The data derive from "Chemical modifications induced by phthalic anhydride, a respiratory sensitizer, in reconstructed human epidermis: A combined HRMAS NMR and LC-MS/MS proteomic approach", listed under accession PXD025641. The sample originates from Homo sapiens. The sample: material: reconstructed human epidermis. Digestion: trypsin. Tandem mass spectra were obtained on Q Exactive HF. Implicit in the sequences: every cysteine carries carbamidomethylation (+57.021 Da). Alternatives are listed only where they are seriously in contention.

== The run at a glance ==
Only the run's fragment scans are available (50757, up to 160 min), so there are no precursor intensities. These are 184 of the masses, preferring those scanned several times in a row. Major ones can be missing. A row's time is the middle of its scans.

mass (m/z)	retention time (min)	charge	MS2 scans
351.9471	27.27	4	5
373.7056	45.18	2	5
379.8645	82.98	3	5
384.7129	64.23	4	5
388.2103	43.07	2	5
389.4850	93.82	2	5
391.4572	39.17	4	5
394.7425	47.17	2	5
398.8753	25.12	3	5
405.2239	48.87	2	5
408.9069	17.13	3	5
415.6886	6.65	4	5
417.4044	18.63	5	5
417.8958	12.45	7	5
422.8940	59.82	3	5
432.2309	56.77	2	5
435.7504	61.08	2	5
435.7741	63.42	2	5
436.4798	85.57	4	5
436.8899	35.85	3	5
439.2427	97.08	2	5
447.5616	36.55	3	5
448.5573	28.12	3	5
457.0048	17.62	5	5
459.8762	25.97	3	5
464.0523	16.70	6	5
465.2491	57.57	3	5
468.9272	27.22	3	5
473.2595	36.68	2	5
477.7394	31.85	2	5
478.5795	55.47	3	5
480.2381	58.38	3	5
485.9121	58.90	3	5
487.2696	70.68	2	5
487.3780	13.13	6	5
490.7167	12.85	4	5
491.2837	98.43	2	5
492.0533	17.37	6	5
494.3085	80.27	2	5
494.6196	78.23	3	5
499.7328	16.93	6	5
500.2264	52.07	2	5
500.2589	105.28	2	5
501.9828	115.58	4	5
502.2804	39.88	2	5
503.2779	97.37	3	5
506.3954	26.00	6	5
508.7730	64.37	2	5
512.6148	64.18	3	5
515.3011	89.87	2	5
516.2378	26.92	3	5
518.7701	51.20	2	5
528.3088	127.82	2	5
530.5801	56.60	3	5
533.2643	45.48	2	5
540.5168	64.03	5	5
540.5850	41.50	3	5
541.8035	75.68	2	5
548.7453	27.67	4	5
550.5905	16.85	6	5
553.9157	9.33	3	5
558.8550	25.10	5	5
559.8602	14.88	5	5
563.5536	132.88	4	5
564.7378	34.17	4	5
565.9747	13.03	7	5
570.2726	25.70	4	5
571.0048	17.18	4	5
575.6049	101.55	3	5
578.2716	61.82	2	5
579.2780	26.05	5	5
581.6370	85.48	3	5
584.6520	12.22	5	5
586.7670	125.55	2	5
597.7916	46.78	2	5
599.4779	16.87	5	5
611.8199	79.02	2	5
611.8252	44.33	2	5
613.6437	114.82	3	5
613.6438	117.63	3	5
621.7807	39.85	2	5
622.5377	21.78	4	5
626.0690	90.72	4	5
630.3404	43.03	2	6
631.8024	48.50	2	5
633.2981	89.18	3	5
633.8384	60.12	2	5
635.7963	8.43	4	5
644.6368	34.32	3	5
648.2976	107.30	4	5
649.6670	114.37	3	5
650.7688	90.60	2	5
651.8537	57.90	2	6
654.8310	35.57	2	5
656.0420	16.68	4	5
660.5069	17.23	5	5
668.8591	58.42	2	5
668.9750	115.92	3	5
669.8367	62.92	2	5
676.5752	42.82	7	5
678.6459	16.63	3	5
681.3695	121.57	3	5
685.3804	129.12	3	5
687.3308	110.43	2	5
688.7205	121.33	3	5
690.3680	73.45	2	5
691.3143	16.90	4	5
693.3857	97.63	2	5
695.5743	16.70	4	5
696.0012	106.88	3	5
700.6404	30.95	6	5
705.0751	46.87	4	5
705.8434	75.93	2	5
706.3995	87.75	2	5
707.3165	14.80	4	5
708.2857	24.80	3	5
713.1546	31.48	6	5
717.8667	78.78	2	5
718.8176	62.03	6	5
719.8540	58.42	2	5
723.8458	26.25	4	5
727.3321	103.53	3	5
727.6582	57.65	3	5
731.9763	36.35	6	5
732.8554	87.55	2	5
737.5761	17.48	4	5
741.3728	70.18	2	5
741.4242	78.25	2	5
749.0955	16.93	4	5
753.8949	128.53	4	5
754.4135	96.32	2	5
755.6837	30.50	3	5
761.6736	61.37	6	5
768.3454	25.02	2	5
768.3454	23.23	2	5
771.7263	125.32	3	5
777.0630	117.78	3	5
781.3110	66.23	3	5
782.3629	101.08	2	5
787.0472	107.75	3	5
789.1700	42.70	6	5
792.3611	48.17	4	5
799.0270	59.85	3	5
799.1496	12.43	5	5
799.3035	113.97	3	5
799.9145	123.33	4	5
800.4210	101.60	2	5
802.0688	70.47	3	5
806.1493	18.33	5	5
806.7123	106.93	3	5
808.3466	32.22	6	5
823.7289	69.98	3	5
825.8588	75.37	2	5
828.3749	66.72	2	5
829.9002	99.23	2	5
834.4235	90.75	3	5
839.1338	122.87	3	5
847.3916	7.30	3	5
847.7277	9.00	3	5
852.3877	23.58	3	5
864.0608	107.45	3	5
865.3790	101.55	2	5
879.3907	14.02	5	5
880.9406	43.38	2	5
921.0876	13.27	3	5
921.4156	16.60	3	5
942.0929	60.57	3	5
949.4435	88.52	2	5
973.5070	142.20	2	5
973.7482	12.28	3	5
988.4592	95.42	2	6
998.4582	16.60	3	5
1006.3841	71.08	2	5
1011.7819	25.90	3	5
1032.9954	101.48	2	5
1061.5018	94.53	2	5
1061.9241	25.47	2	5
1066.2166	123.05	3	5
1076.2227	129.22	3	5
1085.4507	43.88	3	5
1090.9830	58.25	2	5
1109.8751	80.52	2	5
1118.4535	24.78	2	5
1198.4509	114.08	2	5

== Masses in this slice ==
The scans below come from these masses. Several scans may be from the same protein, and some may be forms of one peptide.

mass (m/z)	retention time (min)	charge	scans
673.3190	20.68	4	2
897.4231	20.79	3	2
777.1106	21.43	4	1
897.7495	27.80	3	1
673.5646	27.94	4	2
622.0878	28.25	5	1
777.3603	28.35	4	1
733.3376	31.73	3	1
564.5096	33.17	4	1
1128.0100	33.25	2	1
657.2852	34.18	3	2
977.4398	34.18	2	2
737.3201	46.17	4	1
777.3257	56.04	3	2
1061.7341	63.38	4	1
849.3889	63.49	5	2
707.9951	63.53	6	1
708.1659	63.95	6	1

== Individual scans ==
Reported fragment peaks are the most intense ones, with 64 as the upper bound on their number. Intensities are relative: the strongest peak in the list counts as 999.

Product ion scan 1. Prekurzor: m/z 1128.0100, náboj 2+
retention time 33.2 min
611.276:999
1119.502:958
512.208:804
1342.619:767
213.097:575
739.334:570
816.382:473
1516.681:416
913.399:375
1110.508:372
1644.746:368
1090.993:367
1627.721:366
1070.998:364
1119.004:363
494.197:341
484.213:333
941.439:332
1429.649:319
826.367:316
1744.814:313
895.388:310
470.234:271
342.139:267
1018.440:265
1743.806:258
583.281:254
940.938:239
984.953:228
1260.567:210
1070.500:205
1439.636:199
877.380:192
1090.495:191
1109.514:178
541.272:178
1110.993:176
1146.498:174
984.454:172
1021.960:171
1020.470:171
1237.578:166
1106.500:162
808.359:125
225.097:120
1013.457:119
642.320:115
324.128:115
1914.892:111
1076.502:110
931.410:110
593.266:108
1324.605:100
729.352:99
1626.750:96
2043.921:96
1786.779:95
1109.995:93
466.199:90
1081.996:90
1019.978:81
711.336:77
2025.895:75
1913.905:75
Top candidate: DTASHVQSSPVQSDSSTAKEHG
Confidence: very strong, 99%
Protein: Filaggrin (FLG, P20930)
Peak identities: 213.097 -> y2, 225.097 -> internal SH, 324.128 -> y3-H2O, 342.139 -> y3, 470.234 -> y4, 484.213 -> a5, 494.197 -> b5-H2O, 512.208 -> b5, 541.272 -> y5, 583.281 -> a6, 593.266 -> b6-H2O, 611.276 -> b6, 642.320 -> y6, 711.336 -> y7-H2O, 729.352 -> y7, 739.334 -> b7, 808.359 -> b8-H2O, 816.382 -> y8, 826.367 -> b8, 895.388 -> b9-H2O, 913.399 -> b9, 931.410 -> y9, 940.938 -> y18 2+, 941.439 -> y18 2+ isotope, 984.454 -> y19 2+, 984.953 -> y19 2+ isotope, 1013.457 -> b20-NH3 2+, 1018.440 -> y10, 1019.978 -> y20 2+, 1020.470 -> y20 2+ isotope, 1021.960 -> b20 2+, 1070.500 -> y21 2+, 1070.998 -> y21 2+ isotope, 1090.495 -> b21 2+, 1090.993 -> b21 2+ isotope, 1109.514 -> b11, 1119.004 -> prec-H2O 2+, 1119.502 -> prec-NH3 2+, 1146.498 -> y11, 1237.578 -> b12, 1324.605 -> b13, 1342.619 -> y13, 1429.649 -> y14, 1439.636 -> b14, 1516.681 -> y15, 1627.721 -> y16-NH3, 1644.746 -> y16, 1743.806 -> y17, 1744.814 -> y17 isotope, 2025.895 -> b20-NH3

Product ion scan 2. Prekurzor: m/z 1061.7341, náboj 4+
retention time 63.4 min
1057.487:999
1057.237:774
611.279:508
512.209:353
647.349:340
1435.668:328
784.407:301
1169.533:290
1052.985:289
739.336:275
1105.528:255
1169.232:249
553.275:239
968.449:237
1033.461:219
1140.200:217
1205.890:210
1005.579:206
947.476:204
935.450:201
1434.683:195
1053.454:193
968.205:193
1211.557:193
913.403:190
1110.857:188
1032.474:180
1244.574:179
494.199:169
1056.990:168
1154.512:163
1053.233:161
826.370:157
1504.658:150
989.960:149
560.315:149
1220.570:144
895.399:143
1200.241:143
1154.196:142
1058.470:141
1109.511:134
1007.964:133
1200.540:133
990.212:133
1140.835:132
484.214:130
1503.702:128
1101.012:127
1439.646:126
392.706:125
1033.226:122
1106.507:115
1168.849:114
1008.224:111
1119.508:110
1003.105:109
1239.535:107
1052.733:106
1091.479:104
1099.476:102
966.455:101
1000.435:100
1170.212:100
Top candidate: DTASHVQSSPVQSDSSTAKEHGHFSSLSQDSAYHSGIQSR with an M+1 precursor
Confidence: weak, 60%
Not ruled out: DTASHVQSSPVQ[Deamidated]SDSSTAKEHGHFSSLSQDSAYHSGIQSR (very weak, 30%)
Protein: Filaggrin (FLG, P20930)
Peak identities, taking the likeliest candidate: 392.706 -> y7 2+, 484.214 -> a5, 494.199 -> b5-H2O, 512.209 -> b5, 553.275 -> y10 2+, 560.315 -> y5, 611.279 -> b6, 647.349 -> y6, 739.336 -> b7, 784.407 -> y7, 826.370 -> b8, 895.399 -> b9-H2O, 913.403 -> b9, 935.450 -> y17 2+, 947.476 -> y8, 1032.474 -> y19 2+, 1056.990 -> prec-H2O 4+, 1057.237 -> prec-NH3 4+, 1057.487 -> prec-NH3 4+ isotope, 1099.476 -> b32 3+, 1101.012 -> y20 2+, 1105.528 -> y10, 1109.511 -> b11, 1110.857 -> y31 3+, 1168.849 -> y33 3+, 1211.557 -> y34 3+, 1220.570 -> y11, 1244.574 -> y35 3+, 1435.668 -> y13, 1439.646 -> b14, 1503.702 -> y28 2+

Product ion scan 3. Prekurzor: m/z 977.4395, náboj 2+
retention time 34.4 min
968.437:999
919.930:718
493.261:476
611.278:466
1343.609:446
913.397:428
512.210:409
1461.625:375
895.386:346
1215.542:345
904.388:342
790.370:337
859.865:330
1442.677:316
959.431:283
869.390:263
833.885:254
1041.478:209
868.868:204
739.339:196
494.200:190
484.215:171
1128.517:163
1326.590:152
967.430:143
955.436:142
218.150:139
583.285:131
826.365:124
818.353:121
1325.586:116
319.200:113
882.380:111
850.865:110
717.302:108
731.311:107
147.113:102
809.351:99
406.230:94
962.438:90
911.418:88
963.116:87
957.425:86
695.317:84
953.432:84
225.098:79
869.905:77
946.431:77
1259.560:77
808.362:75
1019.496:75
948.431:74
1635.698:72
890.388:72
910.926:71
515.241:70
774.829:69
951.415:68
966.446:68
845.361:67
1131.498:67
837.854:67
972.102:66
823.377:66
Top candidate: unassigned

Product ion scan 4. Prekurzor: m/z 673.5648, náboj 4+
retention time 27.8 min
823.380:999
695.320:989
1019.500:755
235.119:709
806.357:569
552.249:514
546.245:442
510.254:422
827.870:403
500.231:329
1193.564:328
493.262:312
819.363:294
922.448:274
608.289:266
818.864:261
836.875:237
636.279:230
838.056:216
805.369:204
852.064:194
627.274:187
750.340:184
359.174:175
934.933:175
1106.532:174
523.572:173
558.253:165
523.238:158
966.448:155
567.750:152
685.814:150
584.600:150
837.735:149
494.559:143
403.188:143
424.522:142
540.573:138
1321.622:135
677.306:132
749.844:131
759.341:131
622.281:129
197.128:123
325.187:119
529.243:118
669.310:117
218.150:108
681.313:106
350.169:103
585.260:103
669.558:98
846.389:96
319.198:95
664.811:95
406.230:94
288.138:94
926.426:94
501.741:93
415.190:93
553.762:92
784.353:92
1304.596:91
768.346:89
Top candidate: HPGSSHR[Deamidated]DTASHVQSSPVQSDSSTAK
Confidence: strong, 85%
Protein: Filaggrin (FLG, P20930)
Peak identities: 197.128 -> internal PV, 218.150 -> y2, 235.119 -> b2, 319.198 -> y3, 325.187 -> internal PVQ, 403.188 -> y8-H2O 2+, 406.230 -> y4, 424.522 -> b12 3+, 493.262 -> y5, 500.231 -> b14 3+, 501.741 -> y10-NH3 2+, 510.254 -> y10 2+, 529.243 -> b15 3+, 558.253 -> b16 3+, 567.750 -> b11 2+, 608.289 -> y6, 627.274 -> b12-H2O 2+, 636.279 -> b12 2+, 669.310 -> prec-NH3 4+, 669.558 -> prec-NH3 4+ isotope, 677.306 -> y7-H2O, 685.814 -> b13 2+, 695.320 -> y7, 749.844 -> b14 2+, 750.340 -> b14 2+ isotope, 784.353 -> b15-H2O 2+, 805.369 -> y8-H2O, 806.357 -> y8-NH3, 823.380 -> y8, 827.870 -> b16-H2O 2+, 836.875 -> b16 2+, 852.064 -> y25 3+, 922.448 -> y9, 926.426 -> b18-NH3 2+, 934.933 -> b18 2+, 966.448 -> y19 2+, 1019.500 -> y10, 1106.532 -> y11, 1193.564 -> y12, 1304.596 -> y13-NH3, 1321.622 -> y13

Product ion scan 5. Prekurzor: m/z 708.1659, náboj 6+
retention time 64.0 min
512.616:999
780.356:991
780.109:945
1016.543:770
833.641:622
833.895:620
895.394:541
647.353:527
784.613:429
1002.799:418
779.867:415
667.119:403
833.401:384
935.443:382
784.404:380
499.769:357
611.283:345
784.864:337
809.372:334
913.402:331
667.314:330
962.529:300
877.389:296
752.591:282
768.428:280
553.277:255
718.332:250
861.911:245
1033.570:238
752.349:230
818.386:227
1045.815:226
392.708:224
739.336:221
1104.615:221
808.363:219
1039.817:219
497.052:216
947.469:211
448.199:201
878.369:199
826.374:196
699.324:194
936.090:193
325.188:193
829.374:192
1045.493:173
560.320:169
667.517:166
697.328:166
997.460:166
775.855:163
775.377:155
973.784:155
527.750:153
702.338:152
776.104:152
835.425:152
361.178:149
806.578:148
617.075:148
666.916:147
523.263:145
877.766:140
Top candidate: DTASHVQSSPVQSDSSTAKEHGHFSSLSQDSAYHSGIQSR with an M+1 precursor
Confidence: strong, 90%
Protein: Filaggrin (FLG, P20930)
Peak identities: 325.188 -> internal PVQ, 392.708 -> y7 2+, 448.199 -> b9-H2O 2+, 553.277 -> y10 2+, 560.320 -> y5, 611.283 -> b6, 647.353 -> y6, 718.332 -> y13 2+, 739.336 -> b7, 784.404 -> y7, 808.363 -> b8-H2O, 809.372 -> y15-H2O 2+, 818.386 -> y15 2+, 826.374 -> b8, 861.911 -> y16 2+, 895.394 -> b9-H2O, 913.402 -> b9, 935.443 -> y17 2+, 947.469 -> y8, 973.784 -> y27 3+, 1002.799 -> y28 3+, 1045.493 -> y29 3+

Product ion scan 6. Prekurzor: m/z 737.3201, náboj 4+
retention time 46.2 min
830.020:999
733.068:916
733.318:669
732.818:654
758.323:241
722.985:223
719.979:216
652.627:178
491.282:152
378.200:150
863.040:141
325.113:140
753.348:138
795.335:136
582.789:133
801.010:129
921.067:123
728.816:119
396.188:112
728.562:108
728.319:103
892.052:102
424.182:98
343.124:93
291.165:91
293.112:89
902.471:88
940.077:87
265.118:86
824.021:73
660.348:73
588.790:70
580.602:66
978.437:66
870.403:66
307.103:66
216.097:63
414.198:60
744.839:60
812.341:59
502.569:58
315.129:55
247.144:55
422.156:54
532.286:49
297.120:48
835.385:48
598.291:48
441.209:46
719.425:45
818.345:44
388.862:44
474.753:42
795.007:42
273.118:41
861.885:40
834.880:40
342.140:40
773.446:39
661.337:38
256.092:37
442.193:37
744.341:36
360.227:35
Top candidate: QGSSVSQDSDSEAYPEDSERRSESASR
Confidence: very strong, 99%
Protein: Filaggrin (FLG, P20930)
Peak identities: 216.097 -> internal SQ, 256.092 -> b3-NH3, 273.118 -> b3, 342.140 -> b4-H2O, 343.124 -> b4-NH3, 388.862 -> y10 3+, 441.209 -> b5-H2O, 442.193 -> b5-NH3, 474.753 -> y8 2+, 502.569 -> y13 3+, 580.602 -> y15 3+, 582.789 -> y10 2+, 652.627 -> y17 3+, 719.979 -> y19 3+, 732.818 -> prec-H2O 4+, 733.068 -> prec-NH3 4+, 733.318 -> prec-NH3 4+ isotope, 744.341 -> y13-H2O 2+, 744.839 -> y13-NH3 2+, 753.348 -> y13 2+, 758.323 -> y20 3+, 801.010 -> y21 3+, 830.020 -> y22 3+, 834.880 -> y14 2+, 835.385 -> y14 2+ isotope, 861.885 -> y15-NH3 2+, 863.040 -> y23 3+, 870.403 -> y15 2+, 892.052 -> y24 3+, 921.067 -> y25 3+, 940.077 -> y26 3+, 978.437 -> y17 2+

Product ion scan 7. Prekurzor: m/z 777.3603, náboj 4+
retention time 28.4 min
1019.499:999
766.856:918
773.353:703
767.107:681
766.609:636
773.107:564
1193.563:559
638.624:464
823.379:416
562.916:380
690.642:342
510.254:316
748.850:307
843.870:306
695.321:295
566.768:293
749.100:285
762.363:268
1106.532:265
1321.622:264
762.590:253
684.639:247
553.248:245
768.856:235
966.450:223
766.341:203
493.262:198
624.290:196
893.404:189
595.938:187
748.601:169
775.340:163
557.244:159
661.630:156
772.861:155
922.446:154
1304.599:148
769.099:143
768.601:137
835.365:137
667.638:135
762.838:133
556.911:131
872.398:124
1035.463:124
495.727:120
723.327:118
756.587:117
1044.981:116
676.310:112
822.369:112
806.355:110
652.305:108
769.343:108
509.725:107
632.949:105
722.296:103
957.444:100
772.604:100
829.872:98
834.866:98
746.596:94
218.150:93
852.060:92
Top candidate: DGSRHPGSSHR[Deamidated]DTASHVQSSPVQSDSSTAK
Confidence: weak, 40%
Protein: Filaggrin (FLG, P20930), if the peptide is right
Peak identities: 218.150 -> y2, 493.262 -> y5, 509.725 -> b10 2+, 510.254 -> y10 2+, 553.248 -> b5, 562.916 -> b16 3+, 595.938 -> b17 3+, 638.624 -> b18 3+, 652.305 -> y13-H2O 2+, 667.638 -> b19 3+, 695.321 -> y7, 748.601 -> y29 4+, 748.850 -> y29 4+ isotope, 749.100 -> y29 4+ 2nd isotope, 766.341 -> b15-H2O 2+, 772.861 -> prec-H2O 4+, 773.107 -> prec-NH3 4+, 773.353 -> prec-NH3 4+ isotope, 775.340 -> b15 2+, 806.355 -> y8-NH3, 823.379 -> y8, 834.866 -> b16-H2O 2+, 835.365 -> b16-H2O 2+ isotope, 843.870 -> b16 2+, 852.060 -> y25 3+, 893.404 -> b17 2+, 922.446 -> y9, 966.450 -> y19 2+, 1019.499 -> y10, 1035.463 -> b20-H2O 2+, 1106.532 -> y11, 1193.563 -> y12, 1304.599 -> y13-NH3, 1321.622 -> y13

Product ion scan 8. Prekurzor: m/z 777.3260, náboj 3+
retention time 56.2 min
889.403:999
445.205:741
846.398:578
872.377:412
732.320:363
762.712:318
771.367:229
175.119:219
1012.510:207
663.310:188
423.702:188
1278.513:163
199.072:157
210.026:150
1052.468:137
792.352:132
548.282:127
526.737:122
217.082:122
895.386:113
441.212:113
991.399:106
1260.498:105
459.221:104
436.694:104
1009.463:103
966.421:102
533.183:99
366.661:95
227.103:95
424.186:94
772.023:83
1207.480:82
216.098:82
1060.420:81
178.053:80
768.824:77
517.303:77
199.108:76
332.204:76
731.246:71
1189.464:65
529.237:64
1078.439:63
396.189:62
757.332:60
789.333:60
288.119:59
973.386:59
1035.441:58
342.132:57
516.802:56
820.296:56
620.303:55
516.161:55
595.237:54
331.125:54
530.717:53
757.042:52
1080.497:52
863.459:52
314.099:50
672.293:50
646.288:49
Top candidate: QGSSVSQDSDSEAYPEDSER[Deamidated]R
Confidence: moderate, 80%
Not ruled out: QGSSVSQDSDSEAYPEDSERR[Deamidated] (very weak, 10%)
Protein: Filaggrin (FLG, P20930)
Peak identities, taking the likeliest candidate: 175.119 -> y1, 199.072 -> internal SE-H2O, 199.108 -> internal PE-CO, 216.098 -> internal SQ, 217.082 -> internal SE, 227.103 -> internal PE, 288.119 -> internal SEA, 331.125 -> internal SQD, 332.204 -> y2, 342.132 -> internal PED, 436.694 -> y7-NH3 2+, 441.212 -> b5-H2O, 445.205 -> y7 2+, 459.221 -> b5, 526.737 -> y8 2+, 548.282 -> y4, 646.288 -> y5-NH3, 663.310 -> y5, 789.333 -> b8, 792.352 -> y6, 872.377 -> y7-NH3, 889.403 -> y7, 973.386 -> b10-H2O, 991.399 -> b10, 1035.441 -> y8-NH3, 1052.468 -> y8, 1060.420 -> b11-H2O, 1078.439 -> b11, 1189.464 -> b12-H2O, 1207.480 -> b12, 1260.498 -> b13-H2O, 1278.513 -> b13

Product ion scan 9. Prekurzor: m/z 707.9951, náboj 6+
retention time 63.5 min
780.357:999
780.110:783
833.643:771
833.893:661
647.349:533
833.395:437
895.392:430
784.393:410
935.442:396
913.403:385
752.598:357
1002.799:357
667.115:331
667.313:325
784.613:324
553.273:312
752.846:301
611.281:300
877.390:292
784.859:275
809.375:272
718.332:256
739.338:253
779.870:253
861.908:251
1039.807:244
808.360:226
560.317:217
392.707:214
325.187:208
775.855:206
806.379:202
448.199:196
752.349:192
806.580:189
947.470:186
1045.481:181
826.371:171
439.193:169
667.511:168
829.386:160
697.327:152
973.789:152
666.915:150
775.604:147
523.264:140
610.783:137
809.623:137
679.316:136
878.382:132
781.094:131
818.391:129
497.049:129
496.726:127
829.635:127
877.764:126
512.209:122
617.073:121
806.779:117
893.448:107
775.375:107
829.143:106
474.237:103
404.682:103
Compared with scan 1, the neutral mass is about 1987.92 Da heavier. The peaks in common include scan 1's b5, b6, b7, b8 and b9.
Top candidate: DTASHVQSSPVQSDSSTAKEHGHFSSLSQDSAYHSGIQSR
Confidence: strong, 90%
Protein: Filaggrin (FLG, P20930)
Peak identities: 325.187 -> internal PVQ, 392.707 -> y7 2+, 404.682 -> b8-H2O 2+, 448.199 -> b9-H2O 2+, 474.237 -> y8 2+, 496.726 -> b10-H2O 2+, 512.209 -> b5, 553.273 -> y10 2+, 560.317 -> y5, 610.783 -> y11 2+, 611.281 -> b6, 647.349 -> y6, 718.332 -> y13 2+, 739.338 -> b7, 808.360 -> b8-H2O, 818.391 -> y15 2+, 826.371 -> b8, 861.908 -> y16 2+, 895.392 -> b9-H2O, 913.403 -> b9, 935.442 -> y17 2+, 947.470 -> y8, 973.789 -> y27 3+, 1002.799 -> y28 3+, 1045.481 -> y29 3+

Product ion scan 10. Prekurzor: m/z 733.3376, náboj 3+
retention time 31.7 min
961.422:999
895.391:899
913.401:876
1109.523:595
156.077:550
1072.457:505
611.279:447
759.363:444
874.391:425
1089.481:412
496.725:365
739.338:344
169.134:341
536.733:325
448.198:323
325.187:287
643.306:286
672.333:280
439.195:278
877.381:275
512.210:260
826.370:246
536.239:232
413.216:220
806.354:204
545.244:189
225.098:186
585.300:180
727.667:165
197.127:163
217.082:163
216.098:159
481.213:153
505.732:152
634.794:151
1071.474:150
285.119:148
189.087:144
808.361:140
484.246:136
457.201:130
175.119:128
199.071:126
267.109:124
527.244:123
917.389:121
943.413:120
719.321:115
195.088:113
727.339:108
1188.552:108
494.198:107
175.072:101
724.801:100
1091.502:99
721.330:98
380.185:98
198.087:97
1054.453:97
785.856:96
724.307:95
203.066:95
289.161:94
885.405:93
Against scan 1, this peptide measures about 57.01 Da lighter. Shared peaks include scan 1's b5, b6, b7, b8, b9 and b11. Moved by the same mass: that scan's y3 to 285.119 (y2 here), y4 to 413.216 (y3 here), y6 to 585.300 (y5 here), y7 to 672.333 (y6 here), y8 to 759.363 (y7 here).
Top candidate: DTASHVQSSPVQSDSSTAKEH
Confidence: very strong, 99%
Protein: Filaggrin (FLG, P20930)
Peak identities: 156.077 -> y1, 169.134 -> internal PV-CO, 175.072 -> internal SS, 189.087 -> a2, 197.127 -> internal PV, 198.087 -> internal QS-H2O, 199.071 -> b2-H2O, 203.066 -> internal SD, 216.098 -> internal QS, 217.082 -> b2, 225.098 -> internal SH, 267.109 -> y2-H2O, 285.119 -> y2, 325.187 -> internal PVQ, 380.185 -> y7 2+, 413.216 -> y3, 448.198 -> b9-H2O 2+, 457.201 -> b9 2+, 481.213 -> y9 2+, 494.198 -> b5-H2O, 496.725 -> b10-H2O 2+, 505.732 -> b10 2+, 512.210 -> b5, 527.244 -> internal PVQSD, 536.239 -> y10-H2O 2+, 536.733 -> y10-NH3 2+, 545.244 -> y10 2+, 585.300 -> y5, 611.279 -> b6, 634.794 -> y12-NH3 2+, 643.306 -> y12 2+, 672.333 -> y6, 721.330 -> b7-H2O, 727.339 -> prec-H2O 3+, 727.667 -> prec-NH3 3+, 739.338 -> b7, 759.363 -> y7, 785.856 -> y15-NH3 2+, 808.361 -> b8-H2O, 826.370 -> b8, 874.391 -> y8, 885.405 -> a9, 895.391 -> b9-H2O, 913.401 -> b9, 943.413 -> y9-H2O, 961.422 -> y9, 1071.474 -> y10-H2O, 1072.457 -> y10-NH3, 1089.481 -> y10, 1109.523 -> b11, 1188.552 -> y11

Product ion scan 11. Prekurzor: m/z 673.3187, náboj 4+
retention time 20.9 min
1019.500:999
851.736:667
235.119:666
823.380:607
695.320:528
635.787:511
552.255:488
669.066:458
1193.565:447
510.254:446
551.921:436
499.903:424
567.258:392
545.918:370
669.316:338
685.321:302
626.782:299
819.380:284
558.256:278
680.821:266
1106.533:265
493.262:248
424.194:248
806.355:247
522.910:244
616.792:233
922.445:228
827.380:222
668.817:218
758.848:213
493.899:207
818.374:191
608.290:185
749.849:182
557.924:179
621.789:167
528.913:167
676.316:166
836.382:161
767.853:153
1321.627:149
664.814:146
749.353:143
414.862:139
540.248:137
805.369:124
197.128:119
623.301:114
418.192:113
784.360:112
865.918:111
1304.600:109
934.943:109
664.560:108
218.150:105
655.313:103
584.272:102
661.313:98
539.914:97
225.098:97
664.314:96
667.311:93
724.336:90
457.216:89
Compared with scan 4, this peptide measures about 0.98 Da lighter. Recurring here: scan 4's y7, y8, y9, y10, y10 2+, y11, y12 and y13. Moved by the same mass, divided by the ion's charge: scan 4's b11 2+ to 567.258, b12 2+ to 635.787, b12 3+ to 424.194, b13 2+ to 685.321, b14 2+ to 749.353.
Top candidate: HPGSSHRDTASHVQSSPVQSDSSTAK
Confidence: very strong, 99%
Protein: Filaggrin (FLG, P20930)
Peak identities: 197.128 -> internal PV, 218.150 -> y2, 225.098 -> internal SH, 235.119 -> b2, 424.194 -> b12 3+, 457.216 -> b13 3+, 493.262 -> y5, 499.903 -> b14 3+, 510.254 -> y10 2+, 528.913 -> b15 3+, 557.924 -> b16 3+, 558.256 -> b11-H2O 2+, 567.258 -> b11 2+, 608.290 -> y6, 623.301 -> b18 3+, 626.782 -> b12-H2O 2+, 635.787 -> b12 2+, 661.313 -> y13 2+, 668.817 -> prec-H2O 4+, 669.066 -> prec-NH3 4+, 669.316 -> prec-NH3 4+ isotope, 676.316 -> b13-H2O 2+, 685.321 -> b13 2+, 695.320 -> y7, 749.353 -> b14 2+, 749.849 -> b14 2+ isotope, 784.360 -> b15-NH3 2+, 805.369 -> y8-H2O, 806.355 -> y8-NH3, 819.380 -> y24 3+, 823.380 -> y8, 827.380 -> b16-H2O 2+, 836.382 -> b16 2+, 851.736 -> y25 3+, 922.445 -> y9, 1019.500 -> y10, 1106.533 -> y11, 1193.565 -> y12, 1304.600 -> y13-NH3, 1321.627 -> y13

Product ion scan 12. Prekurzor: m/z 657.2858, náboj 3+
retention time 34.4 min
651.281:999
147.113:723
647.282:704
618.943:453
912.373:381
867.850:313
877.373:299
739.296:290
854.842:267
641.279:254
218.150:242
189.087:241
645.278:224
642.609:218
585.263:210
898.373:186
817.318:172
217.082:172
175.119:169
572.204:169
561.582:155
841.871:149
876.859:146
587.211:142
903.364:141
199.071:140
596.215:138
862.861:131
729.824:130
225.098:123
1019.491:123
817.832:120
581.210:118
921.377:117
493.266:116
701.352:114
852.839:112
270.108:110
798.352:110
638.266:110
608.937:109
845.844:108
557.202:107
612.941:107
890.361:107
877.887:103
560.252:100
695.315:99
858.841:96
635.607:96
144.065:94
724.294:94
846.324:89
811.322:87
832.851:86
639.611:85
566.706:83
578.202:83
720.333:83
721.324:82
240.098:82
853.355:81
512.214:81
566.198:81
Top candidate: unknown

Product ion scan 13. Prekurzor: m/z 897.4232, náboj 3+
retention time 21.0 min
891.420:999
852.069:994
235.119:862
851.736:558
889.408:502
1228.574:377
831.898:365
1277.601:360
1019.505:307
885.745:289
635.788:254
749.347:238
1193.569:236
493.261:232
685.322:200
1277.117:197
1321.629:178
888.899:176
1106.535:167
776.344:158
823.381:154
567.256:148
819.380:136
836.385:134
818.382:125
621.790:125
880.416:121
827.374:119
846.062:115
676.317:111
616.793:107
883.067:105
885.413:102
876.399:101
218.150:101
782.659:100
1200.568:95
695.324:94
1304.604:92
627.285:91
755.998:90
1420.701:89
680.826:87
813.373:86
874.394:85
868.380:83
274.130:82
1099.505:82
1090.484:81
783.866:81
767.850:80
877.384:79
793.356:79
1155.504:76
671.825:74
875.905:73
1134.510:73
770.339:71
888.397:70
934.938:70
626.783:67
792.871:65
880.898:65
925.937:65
Same neutral mass as scan 11, at another charge and at about the same time. Recurring here: that scan's y5, y7, y8, y10, y11, y12, y13 and y25 3+.
Top candidate: HPGSSHRDTASHVQSSPVQSDSSTAK
Confidence: very strong, 99%
Protein: Filaggrin (FLG, P20930)
Peak identities: 218.150 -> y2, 235.119 -> b2, 274.130 -> b3-H2O, 493.261 -> y5, 567.256 -> b11 2+, 626.783 -> b12-H2O 2+, 627.285 -> b12-H2O 2+ isotope, 635.788 -> b12 2+, 676.317 -> b13-H2O 2+, 685.322 -> b13 2+, 695.324 -> y7, 749.347 -> b14 2+, 783.866 -> b15-H2O 2+, 792.871 -> b15 2+, 823.381 -> y8, 827.374 -> b16-H2O 2+, 836.385 -> b16 2+, 851.736 -> y25 3+, 852.069 -> y25 3+ isotope, 874.394 -> b8, 875.905 -> b17-H2O 2+, 876.399 -> b17-NH3 2+, 891.420 -> prec-H2O 3+, 925.937 -> b18-NH3 2+, 1019.505 -> y10, 1099.505 -> b21 2+, 1106.535 -> y11, 1134.510 -> b22-NH3 2+, 1193.569 -> y12, 1228.574 -> y24 2+, 1277.117 -> y25 2+, 1304.604 -> y13-NH3, 1321.629 -> y13, 1420.701 -> y14

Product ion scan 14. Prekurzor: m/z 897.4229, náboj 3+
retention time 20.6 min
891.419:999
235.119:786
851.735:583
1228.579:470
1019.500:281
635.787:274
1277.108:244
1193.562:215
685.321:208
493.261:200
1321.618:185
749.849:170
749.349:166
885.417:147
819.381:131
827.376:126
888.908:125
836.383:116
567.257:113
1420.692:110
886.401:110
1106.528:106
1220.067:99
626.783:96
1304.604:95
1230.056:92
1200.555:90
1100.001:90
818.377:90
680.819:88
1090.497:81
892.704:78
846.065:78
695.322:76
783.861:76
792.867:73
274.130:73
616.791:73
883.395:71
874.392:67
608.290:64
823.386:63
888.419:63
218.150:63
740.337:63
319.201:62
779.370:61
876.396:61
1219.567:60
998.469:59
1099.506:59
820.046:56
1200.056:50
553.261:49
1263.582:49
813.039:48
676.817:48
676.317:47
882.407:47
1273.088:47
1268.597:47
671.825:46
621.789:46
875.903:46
Same precursor as scan 13 and at about the same time. Shared peaks include that scan's y10, y11, y12, y13, y14, y24 2+, y25 2+ and y25 3+.
Top candidate: HPGSSHRDTASHVQSSPVQSDSSTAK
Confidence: very strong, 99%
Protein: Filaggrin (FLG, P20930)
Peak identities: 218.150 -> y2, 235.119 -> b2, 274.130 -> b3-H2O, 319.201 -> y3, 493.261 -> y5, 567.257 -> b11 2+, 608.290 -> y6, 626.783 -> b12-H2O 2+, 635.787 -> b12 2+, 676.317 -> b13-H2O 2+, 676.817 -> b13-NH3 2+, 685.321 -> b13 2+, 695.322 -> y7, 740.337 -> b14-H2O 2+, 749.349 -> b14 2+, 749.849 -> b14 2+ isotope, 779.370 -> y15 2+, 783.861 -> b15-H2O 2+, 792.867 -> b15 2+, 819.381 -> y24 3+, 823.386 -> y8, 827.376 -> b16-H2O 2+, 836.383 -> b16 2+, 851.735 -> y25 3+, 874.392 -> b8, 875.903 -> b17-H2O 2+, 876.396 -> b17-NH3 2+, 891.419 -> prec-H2O 3+, 998.469 -> b19 2+, 1019.500 -> y10, 1090.497 -> b21-H2O 2+, 1099.506 -> b21 2+, 1100.001 -> b21 2+ isotope, 1106.528 -> y11, 1193.562 -> y12, 1200.056 -> y23 2+, 1200.555 -> y23 2+ isotope, 1219.567 -> y24-H2O 2+, 1220.067 -> y24-NH3 2+, 1228.579 -> y24 2+, 1263.582 -> b25-H2O 2+, 1268.597 -> y25-NH3 2+, 1277.108 -> y25 2+, 1304.604 -> y13-NH3, 1321.618 -> y13, 1420.692 -> y14

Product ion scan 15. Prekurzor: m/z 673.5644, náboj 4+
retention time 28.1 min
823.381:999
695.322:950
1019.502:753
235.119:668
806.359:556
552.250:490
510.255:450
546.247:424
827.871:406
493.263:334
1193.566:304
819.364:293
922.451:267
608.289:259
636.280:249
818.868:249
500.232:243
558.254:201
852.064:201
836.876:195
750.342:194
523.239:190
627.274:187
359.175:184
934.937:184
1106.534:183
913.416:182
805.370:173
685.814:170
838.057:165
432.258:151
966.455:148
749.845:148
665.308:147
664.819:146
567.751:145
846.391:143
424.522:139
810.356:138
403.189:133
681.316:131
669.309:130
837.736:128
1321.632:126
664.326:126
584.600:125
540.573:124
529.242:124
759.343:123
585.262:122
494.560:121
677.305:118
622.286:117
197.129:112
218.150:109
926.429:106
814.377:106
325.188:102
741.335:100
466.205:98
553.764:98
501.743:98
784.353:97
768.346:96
Same precursor as scan 4 and at about the same time. Shared peaks include scan 4's y9, y10, y10 2+, y11, y12, y13, y19 2+ and y25 3+.
Top candidate: HPGSSHR[Deamidated]DTASHVQSSPVQSDSSTAK
Confidence: strong, 90%
Protein: Filaggrin (FLG, P20930)
Peak identities: 197.129 -> internal PV, 218.150 -> y2, 235.119 -> b2, 325.188 -> internal PVQ, 403.189 -> y8-H2O 2+, 424.522 -> b12 3+, 466.205 -> b5, 493.263 -> y5, 500.232 -> b14 3+, 501.743 -> y10-NH3 2+, 510.255 -> y10 2+, 529.242 -> b15 3+, 558.254 -> b16 3+, 567.751 -> b11 2+, 608.289 -> y6, 627.274 -> b12-H2O 2+, 636.280 -> b12 2+, 669.309 -> prec-NH3 4+, 677.305 -> y7-H2O, 685.814 -> b13 2+, 695.322 -> y7, 741.335 -> b14-NH3 2+, 749.845 -> b14 2+, 750.342 -> b14 2+ isotope, 784.353 -> b15-H2O 2+, 805.370 -> y8-H2O, 806.359 -> y8-NH3, 814.377 -> y16-NH3 2+, 823.381 -> y8, 827.871 -> b16-H2O 2+, 836.876 -> b16 2+, 852.064 -> y25 3+, 922.451 -> y9, 926.429 -> b18-NH3 2+, 934.937 -> b18 2+, 966.455 -> y19 2+, 1019.502 -> y10, 1106.534 -> y11, 1193.566 -> y12, 1321.632 -> y13

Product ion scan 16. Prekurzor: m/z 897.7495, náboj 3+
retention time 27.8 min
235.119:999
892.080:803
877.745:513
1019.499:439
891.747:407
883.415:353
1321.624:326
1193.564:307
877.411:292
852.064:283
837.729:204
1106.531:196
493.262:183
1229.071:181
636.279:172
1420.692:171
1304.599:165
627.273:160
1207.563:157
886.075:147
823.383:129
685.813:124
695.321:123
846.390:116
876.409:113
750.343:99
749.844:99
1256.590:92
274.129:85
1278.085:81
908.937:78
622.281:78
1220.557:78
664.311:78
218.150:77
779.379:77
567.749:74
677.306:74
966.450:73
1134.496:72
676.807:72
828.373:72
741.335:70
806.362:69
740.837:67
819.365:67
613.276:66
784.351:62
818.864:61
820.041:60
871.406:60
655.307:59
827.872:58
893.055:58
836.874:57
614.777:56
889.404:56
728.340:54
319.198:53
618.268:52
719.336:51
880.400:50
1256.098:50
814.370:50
The same neutral mass as scan 15, at another charge and at about the same time. Shared peaks include that scan's y7, y8, y10, y11, y12, y13, y19 2+ and y25 3+.
Top candidate: HPGSSHR[Deamidated]DTASHVQSSPVQSDSSTAK
Confidence: strong, 90%
Protein: Filaggrin (FLG, P20930)
Peak identities: 218.150 -> y2, 235.119 -> b2, 274.129 -> b3-H2O, 319.198 -> y3, 493.262 -> y5, 567.749 -> b11 2+, 627.273 -> b12-H2O 2+, 636.279 -> b12 2+, 676.807 -> b13-H2O 2+, 677.306 -> y7-H2O, 685.813 -> b13 2+, 695.321 -> y7, 740.837 -> b14-H2O 2+, 741.335 -> b14-NH3 2+, 749.844 -> b14 2+, 750.343 -> b14 2+ isotope, 779.379 -> y15 2+, 784.351 -> b15-H2O 2+, 823.383 -> y8, 827.872 -> b16-H2O 2+, 828.373 -> b16-H2O 2+ isotope, 836.874 -> b16 2+, 852.064 -> y25 3+, 891.747 -> prec-H2O 3+, 892.080 -> prec-NH3 3+, 908.937 -> y18 2+, 966.450 -> y19 2+, 1019.499 -> y10, 1106.531 -> y11, 1134.496 -> b11, 1193.564 -> y12, 1220.557 -> y24-NH3 2+, 1229.071 -> y24 2+, 1304.599 -> y13-NH3, 1321.624 -> y13, 1420.692 -> y14

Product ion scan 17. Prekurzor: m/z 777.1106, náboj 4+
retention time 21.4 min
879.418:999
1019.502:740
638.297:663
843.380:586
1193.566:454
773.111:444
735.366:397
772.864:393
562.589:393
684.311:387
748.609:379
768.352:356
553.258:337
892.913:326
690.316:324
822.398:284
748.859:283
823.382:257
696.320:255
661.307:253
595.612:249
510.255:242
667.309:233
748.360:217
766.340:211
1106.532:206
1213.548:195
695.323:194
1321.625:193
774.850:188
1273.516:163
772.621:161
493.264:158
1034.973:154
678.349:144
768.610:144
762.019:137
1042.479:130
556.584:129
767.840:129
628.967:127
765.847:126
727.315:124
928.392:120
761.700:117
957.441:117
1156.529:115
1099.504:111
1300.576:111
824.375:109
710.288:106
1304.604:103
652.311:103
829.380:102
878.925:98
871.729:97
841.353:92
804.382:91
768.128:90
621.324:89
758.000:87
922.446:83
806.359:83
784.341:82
Compared with scan 13, the neutral mass is about 415.17 Da heavier. Shared peaks include scan 13's y5, y7, y8, y10, y11, y12 and y13. Moved by the same mass, divided by the ion's charge: that scan's b11 2+ to 774.850 (b15 2+ here), b12 2+ to 843.380 (b16 2+ here), b13 2+ to 892.913 (b17 2+ here).
Top candidate: DGSRHPGSSHRDTASHVQSSPVQSDSSTAK
Confidence: strong, 90%
Protein: Filaggrin (FLG, P20930)
Peak identities: 493.264 -> y5, 510.255 -> y10 2+, 562.589 -> b16 3+, 595.612 -> b17 3+, 638.297 -> b18 3+, 652.311 -> y13-H2O 2+, 667.309 -> b19 3+, 695.323 -> y7, 696.320 -> b20 3+, 748.360 -> y29 4+, 748.609 -> y29 4+ isotope, 748.859 -> y29 4+ 2nd isotope, 761.700 -> b22 3+, 765.847 -> b15-H2O 2+, 766.340 -> b15-NH3 2+, 772.864 -> prec-NH3 4+, 773.111 -> prec-NH3 4+ isotope, 774.850 -> b15 2+, 804.382 -> b23 3+, 806.359 -> y8-NH3, 823.382 -> y8, 843.380 -> b16 2+, 871.729 -> b25 3+, 892.913 -> b17 2+, 922.446 -> y9, 957.441 -> y19-H2O 2+, 1019.502 -> y10, 1034.973 -> b20-H2O 2+, 1106.532 -> y11, 1193.566 -> y12, 1304.604 -> y13-NH3, 1321.625 -> y13

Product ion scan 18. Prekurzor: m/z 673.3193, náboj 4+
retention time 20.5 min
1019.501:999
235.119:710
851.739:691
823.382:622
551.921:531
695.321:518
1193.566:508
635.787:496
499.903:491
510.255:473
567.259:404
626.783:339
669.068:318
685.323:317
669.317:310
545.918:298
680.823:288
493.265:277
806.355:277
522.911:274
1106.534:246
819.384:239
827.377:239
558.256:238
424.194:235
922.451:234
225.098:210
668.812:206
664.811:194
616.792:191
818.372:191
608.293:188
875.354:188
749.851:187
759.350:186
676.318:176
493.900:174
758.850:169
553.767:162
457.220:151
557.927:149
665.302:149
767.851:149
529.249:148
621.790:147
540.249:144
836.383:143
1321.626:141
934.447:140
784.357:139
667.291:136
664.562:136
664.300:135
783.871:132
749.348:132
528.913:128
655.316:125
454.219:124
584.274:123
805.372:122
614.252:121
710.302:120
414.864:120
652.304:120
Same neutral mass as scan 13, at another charge and at about the same time. Shared peaks include scan 13's y5, y7, y8, y10, y11, y12, y13 and y25 3+.
Top candidate: HPGSSHRDTASHVQSSPVQSDSSTAK
Confidence: very strong, 99%
Protein: Filaggrin (FLG, P20930)
Peak identities: 225.098 -> internal SH, 235.119 -> b2, 424.194 -> b12 3+, 457.220 -> b13 3+, 493.265 -> y5, 499.903 -> b14 3+, 510.255 -> y10 2+, 528.913 -> b15 3+, 529.249 -> b15 3+ isotope, 553.767 -> y11 2+, 557.927 -> b16 3+, 558.256 -> b11-H2O 2+, 567.259 -> b11 2+, 608.293 -> y6, 626.783 -> b12-H2O 2+, 635.787 -> b12 2+, 652.304 -> y13-H2O 2+, 668.812 -> prec-H2O 4+, 669.068 -> prec-NH3 4+, 669.317 -> prec-NH3 4+ isotope, 676.318 -> b13-H2O 2+, 685.323 -> b13 2+, 695.321 -> y7, 749.348 -> b14 2+, 749.851 -> b14 2+ isotope, 783.871 -> b15-H2O 2+, 784.357 -> b15-NH3 2+, 805.372 -> y8-H2O, 806.355 -> y8-NH3, 819.384 -> y24 3+, 823.382 -> y8, 827.377 -> b16-H2O 2+, 836.383 -> b16 2+, 851.739 -> y25 3+, 922.451 -> y9, 934.447 -> b18 2+, 1019.501 -> y10, 1106.534 -> y11, 1193.566 -> y12, 1321.626 -> y13

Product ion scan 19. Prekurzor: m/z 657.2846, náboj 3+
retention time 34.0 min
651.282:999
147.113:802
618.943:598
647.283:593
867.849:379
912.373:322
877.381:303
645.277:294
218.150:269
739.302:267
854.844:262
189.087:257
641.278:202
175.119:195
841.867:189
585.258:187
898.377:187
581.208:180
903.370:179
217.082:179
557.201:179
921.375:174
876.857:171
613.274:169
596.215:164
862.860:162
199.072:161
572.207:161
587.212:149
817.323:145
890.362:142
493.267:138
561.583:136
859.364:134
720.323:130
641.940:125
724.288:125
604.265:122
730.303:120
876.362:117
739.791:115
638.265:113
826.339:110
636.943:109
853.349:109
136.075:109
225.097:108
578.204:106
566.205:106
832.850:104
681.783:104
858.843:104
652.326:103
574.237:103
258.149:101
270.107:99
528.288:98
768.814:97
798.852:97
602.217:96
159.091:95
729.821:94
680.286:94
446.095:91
Top candidate: unknown

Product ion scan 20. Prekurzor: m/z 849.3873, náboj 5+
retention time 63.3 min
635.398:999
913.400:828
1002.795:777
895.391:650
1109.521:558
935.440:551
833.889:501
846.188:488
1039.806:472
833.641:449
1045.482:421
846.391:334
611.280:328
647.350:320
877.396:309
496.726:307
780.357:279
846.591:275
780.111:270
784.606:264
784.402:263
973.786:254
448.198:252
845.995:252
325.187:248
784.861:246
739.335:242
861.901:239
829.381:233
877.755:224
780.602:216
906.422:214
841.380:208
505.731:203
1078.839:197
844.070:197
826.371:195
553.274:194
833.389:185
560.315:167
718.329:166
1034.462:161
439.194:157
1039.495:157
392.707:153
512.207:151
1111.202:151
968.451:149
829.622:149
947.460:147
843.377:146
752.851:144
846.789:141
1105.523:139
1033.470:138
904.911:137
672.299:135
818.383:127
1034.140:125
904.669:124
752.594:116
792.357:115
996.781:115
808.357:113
Same neutral mass as scan 9, in a different charge state and at about the same time. Shared peaks include that scan's y10 2+, y13 2+, y15 2+, y16 2+, y17 2+, y27 3+, y28 3+ and y29 3+.
Top candidate: DTASHVQSSPVQSDSSTAKEHGHFSSLSQDSAYHSGIQSR
Confidence: strong, 90%
Protein: Filaggrin (FLG, P20930)
Peak identities: 325.187 -> internal PVQ, 392.707 -> y7 2+, 448.198 -> b9-H2O 2+, 496.726 -> b10-H2O 2+, 505.731 -> b10 2+, 512.207 -> b5, 553.274 -> y10 2+, 560.315 -> y5, 611.280 -> b6, 647.350 -> y6, 718.329 -> y13 2+, 739.335 -> b7, 784.402 -> y7, 808.357 -> b8-H2O, 818.383 -> y15 2+, 826.371 -> b8, 845.995 -> prec-NH3 5+, 846.188 -> prec-NH3 5+ isotope, 846.391 -> prec-NH3 5+ 2nd isotope, 846.591 -> prec-NH3 5+ 3rd isotope, 861.901 -> y16 2+, 895.391 -> b9-H2O, 906.422 -> y25 3+, 913.400 -> b9, 935.440 -> y17 2+, 947.460 -> y8, 973.786 -> y27 3+, 1002.795 -> y28 3+, 1045.482 -> y29 3+, 1105.523 -> y10, 1109.521 -> b11

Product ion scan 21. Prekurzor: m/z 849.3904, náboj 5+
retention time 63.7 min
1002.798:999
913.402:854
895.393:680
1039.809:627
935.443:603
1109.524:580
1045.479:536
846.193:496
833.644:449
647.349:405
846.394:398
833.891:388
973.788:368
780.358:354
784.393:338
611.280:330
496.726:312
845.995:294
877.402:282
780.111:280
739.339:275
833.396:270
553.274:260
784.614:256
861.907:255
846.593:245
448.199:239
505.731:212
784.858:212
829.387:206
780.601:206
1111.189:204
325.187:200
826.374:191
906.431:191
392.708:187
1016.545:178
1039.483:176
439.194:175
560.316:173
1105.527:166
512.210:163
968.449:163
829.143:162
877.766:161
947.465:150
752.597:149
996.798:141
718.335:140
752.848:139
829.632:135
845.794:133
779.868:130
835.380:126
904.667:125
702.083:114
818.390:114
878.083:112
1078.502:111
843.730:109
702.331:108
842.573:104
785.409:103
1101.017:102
Same neutral mass as scan 9, at another charge and at about the same time. Shared peaks include that scan's y10 2+, y13 2+, y15 2+, y16 2+, y17 2+, y27 3+, y28 3+ and y29 3+.
Top candidate: DTASHVQSSPVQSDSSTAKEHGHFSSLSQDSAYHSGIQSR
Confidence: very strong, 99%
Protein: Filaggrin (FLG, P20930)
Peak identities: 325.187 -> internal PVQ, 392.708 -> y7 2+, 448.199 -> b9-H2O 2+, 496.726 -> b10-H2O 2+, 505.731 -> b10 2+, 512.210 -> b5, 553.274 -> y10 2+, 560.316 -> y5, 611.280 -> b6, 647.349 -> y6, 718.335 -> y13 2+, 739.339 -> b7, 818.390 -> y15 2+, 826.374 -> b8, 843.730 -> y23 3+, 845.794 -> prec-H2O 5+, 845.995 -> prec-NH3 5+, 846.193 -> prec-NH3 5+ isotope, 846.394 -> prec-NH3 5+ 2nd isotope, 846.593 -> prec-NH3 5+ 3rd isotope, 861.907 -> y16 2+, 895.393 -> b9-H2O, 906.431 -> y25 3+, 913.402 -> b9, 935.443 -> y17 2+, 947.465 -> y8, 973.788 -> y27 3+, 1002.798 -> y28 3+, 1045.479 -> y29 3+, 1078.502 -> y30 3+, 1101.017 -> y20 2+, 1109.524 -> b11

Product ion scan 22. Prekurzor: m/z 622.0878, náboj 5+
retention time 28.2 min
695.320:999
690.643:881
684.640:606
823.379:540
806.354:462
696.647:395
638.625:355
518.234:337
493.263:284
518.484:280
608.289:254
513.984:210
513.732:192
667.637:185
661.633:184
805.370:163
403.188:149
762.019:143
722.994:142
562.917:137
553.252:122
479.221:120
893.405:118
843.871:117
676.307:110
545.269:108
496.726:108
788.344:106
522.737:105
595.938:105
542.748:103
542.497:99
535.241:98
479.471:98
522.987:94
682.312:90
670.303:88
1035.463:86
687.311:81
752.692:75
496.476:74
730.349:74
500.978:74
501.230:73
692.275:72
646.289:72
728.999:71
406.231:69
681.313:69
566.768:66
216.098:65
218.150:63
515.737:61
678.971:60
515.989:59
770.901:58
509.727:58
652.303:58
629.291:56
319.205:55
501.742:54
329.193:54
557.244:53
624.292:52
Top candidate: no peptide assigned

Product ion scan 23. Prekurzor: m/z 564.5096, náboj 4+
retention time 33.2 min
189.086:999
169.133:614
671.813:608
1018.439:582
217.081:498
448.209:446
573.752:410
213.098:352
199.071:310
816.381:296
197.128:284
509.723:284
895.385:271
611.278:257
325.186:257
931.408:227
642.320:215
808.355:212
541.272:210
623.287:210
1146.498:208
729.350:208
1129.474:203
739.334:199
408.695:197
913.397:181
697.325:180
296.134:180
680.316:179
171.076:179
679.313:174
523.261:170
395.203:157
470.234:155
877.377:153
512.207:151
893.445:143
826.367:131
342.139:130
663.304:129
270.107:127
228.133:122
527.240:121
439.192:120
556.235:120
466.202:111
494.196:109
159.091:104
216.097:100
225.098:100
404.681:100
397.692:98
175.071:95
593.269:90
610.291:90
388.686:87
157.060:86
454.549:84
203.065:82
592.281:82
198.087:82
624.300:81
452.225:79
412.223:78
The same neutral mass as scan 1, at another charge and at about the same time. The peaks in common include that scan's y4, y5, y6, y7, y8, y9, y10 and y11.
Top candidate: DTASHVQSSPVQSDSSTAKEHG
Confidence: very strong, 99%
Protein: Filaggrin (FLG, P20930)
Peak identities: 157.060 -> internal SS-H2O, 169.133 -> internal PV-CO, 175.071 -> internal SS, 189.086 -> a2, 197.128 -> internal PV, 198.087 -> internal QS-H2O, 199.071 -> b2-H2O, 203.065 -> internal SD, 213.098 -> y2, 216.097 -> internal QS, 217.081 -> b2, 225.098 -> internal SH, 228.133 -> internal VQ, 270.107 -> b3-H2O, 296.134 -> internal ASH, 325.186 -> internal PVQ, 342.139 -> y3, 395.203 -> internal KEH, 404.681 -> b8-H2O 2+, 408.695 -> y8 2+, 448.209 -> y13 3+, 452.225 -> y4-H2O, 470.234 -> y4, 494.196 -> b5-H2O, 509.723 -> y10 2+, 512.207 -> b5, 523.261 -> y5-H2O, 541.272 -> y5, 573.752 -> y11 2+, 593.269 -> b6-H2O, 610.291 -> b12-H2O 2+, 611.278 -> b6, 623.287 -> y12 2+, 642.320 -> y6, 663.304 -> y13-NH3 2+, 671.813 -> y13 2+, 680.316 -> y20 3+, 729.350 -> y7, 739.334 -> b7, 808.355 -> b8-H2O, 816.381 -> y8, 826.367 -> b8, 895.385 -> b9-H2O, 913.397 -> b9, 931.408 -> y9, 1018.439 -> y10, 1129.474 -> y11-NH3, 1146.498 -> y11

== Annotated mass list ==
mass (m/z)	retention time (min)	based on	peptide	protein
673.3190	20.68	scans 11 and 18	HPGSSHRDTASHVQSSPVQSDSSTAK	FLG
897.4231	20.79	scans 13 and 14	HPGSSHRDTASHVQSSPVQSDSSTAK	FLG
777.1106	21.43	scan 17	DGSRHPGSSHRDTASHVQSSPVQSDSSTAK	FLG
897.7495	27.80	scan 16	HPGSSHR[Deamidated]DTASHVQSSPVQSDSSTAK	FLG
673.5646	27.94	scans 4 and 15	HPGSSHR[Deamidated]DTASHVQSSPVQSDSSTAK	FLG
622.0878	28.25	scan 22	no label	-
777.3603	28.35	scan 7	DGSRHPGSSHR[Deamidated]DTASHVQSSPVQSDSSTAK (only a guess)	FLG, if the peptide is right
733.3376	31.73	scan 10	DTASHVQSSPVQSDSSTAKEH	FLG
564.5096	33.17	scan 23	DTASHVQSSPVQSDSSTAKEHG	FLG
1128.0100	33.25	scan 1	DTASHVQSSPVQSDSSTAKEHG	FLG
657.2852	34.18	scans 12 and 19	no label	-
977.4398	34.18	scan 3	no label	-
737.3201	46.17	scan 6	QGSSVSQDSDSEAYPEDSERRSESASR	FLG
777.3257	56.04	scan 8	QGSSVSQDSDSEAYPEDSER[Deamidated]R (site uncertain)	FLG
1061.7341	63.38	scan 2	DTASHVQSSPVQSDSSTAKEHGHFSSLSQDSAYHSGIQSR with an M+1 precursor (uncertain)	FLG
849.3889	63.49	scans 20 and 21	DTASHVQSSPVQSDSSTAKEHGHFSSLSQDSAYHSGIQSR	FLG
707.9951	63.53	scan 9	DTASHVQSSPVQSDSSTAKEHGHFSSLSQDSAYHSGIQSR	FLG
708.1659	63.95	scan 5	DTASHVQSSPVQSDSSTAKEHGHFSSLSQDSAYHSGIQSR with an M+1 precursor	FLG

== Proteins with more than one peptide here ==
- Scans 1, 2, 4, 5, 6, 8, 9, 10, 11, 13, 14, 15, 16, 17, 18, 20, 21 and 23: 7 peptides of Filaggrin (FLG, P20930). These scans cover residues 3859-3885 and 3897-3947 of its 4061 residues. Scan 7 may belong here too.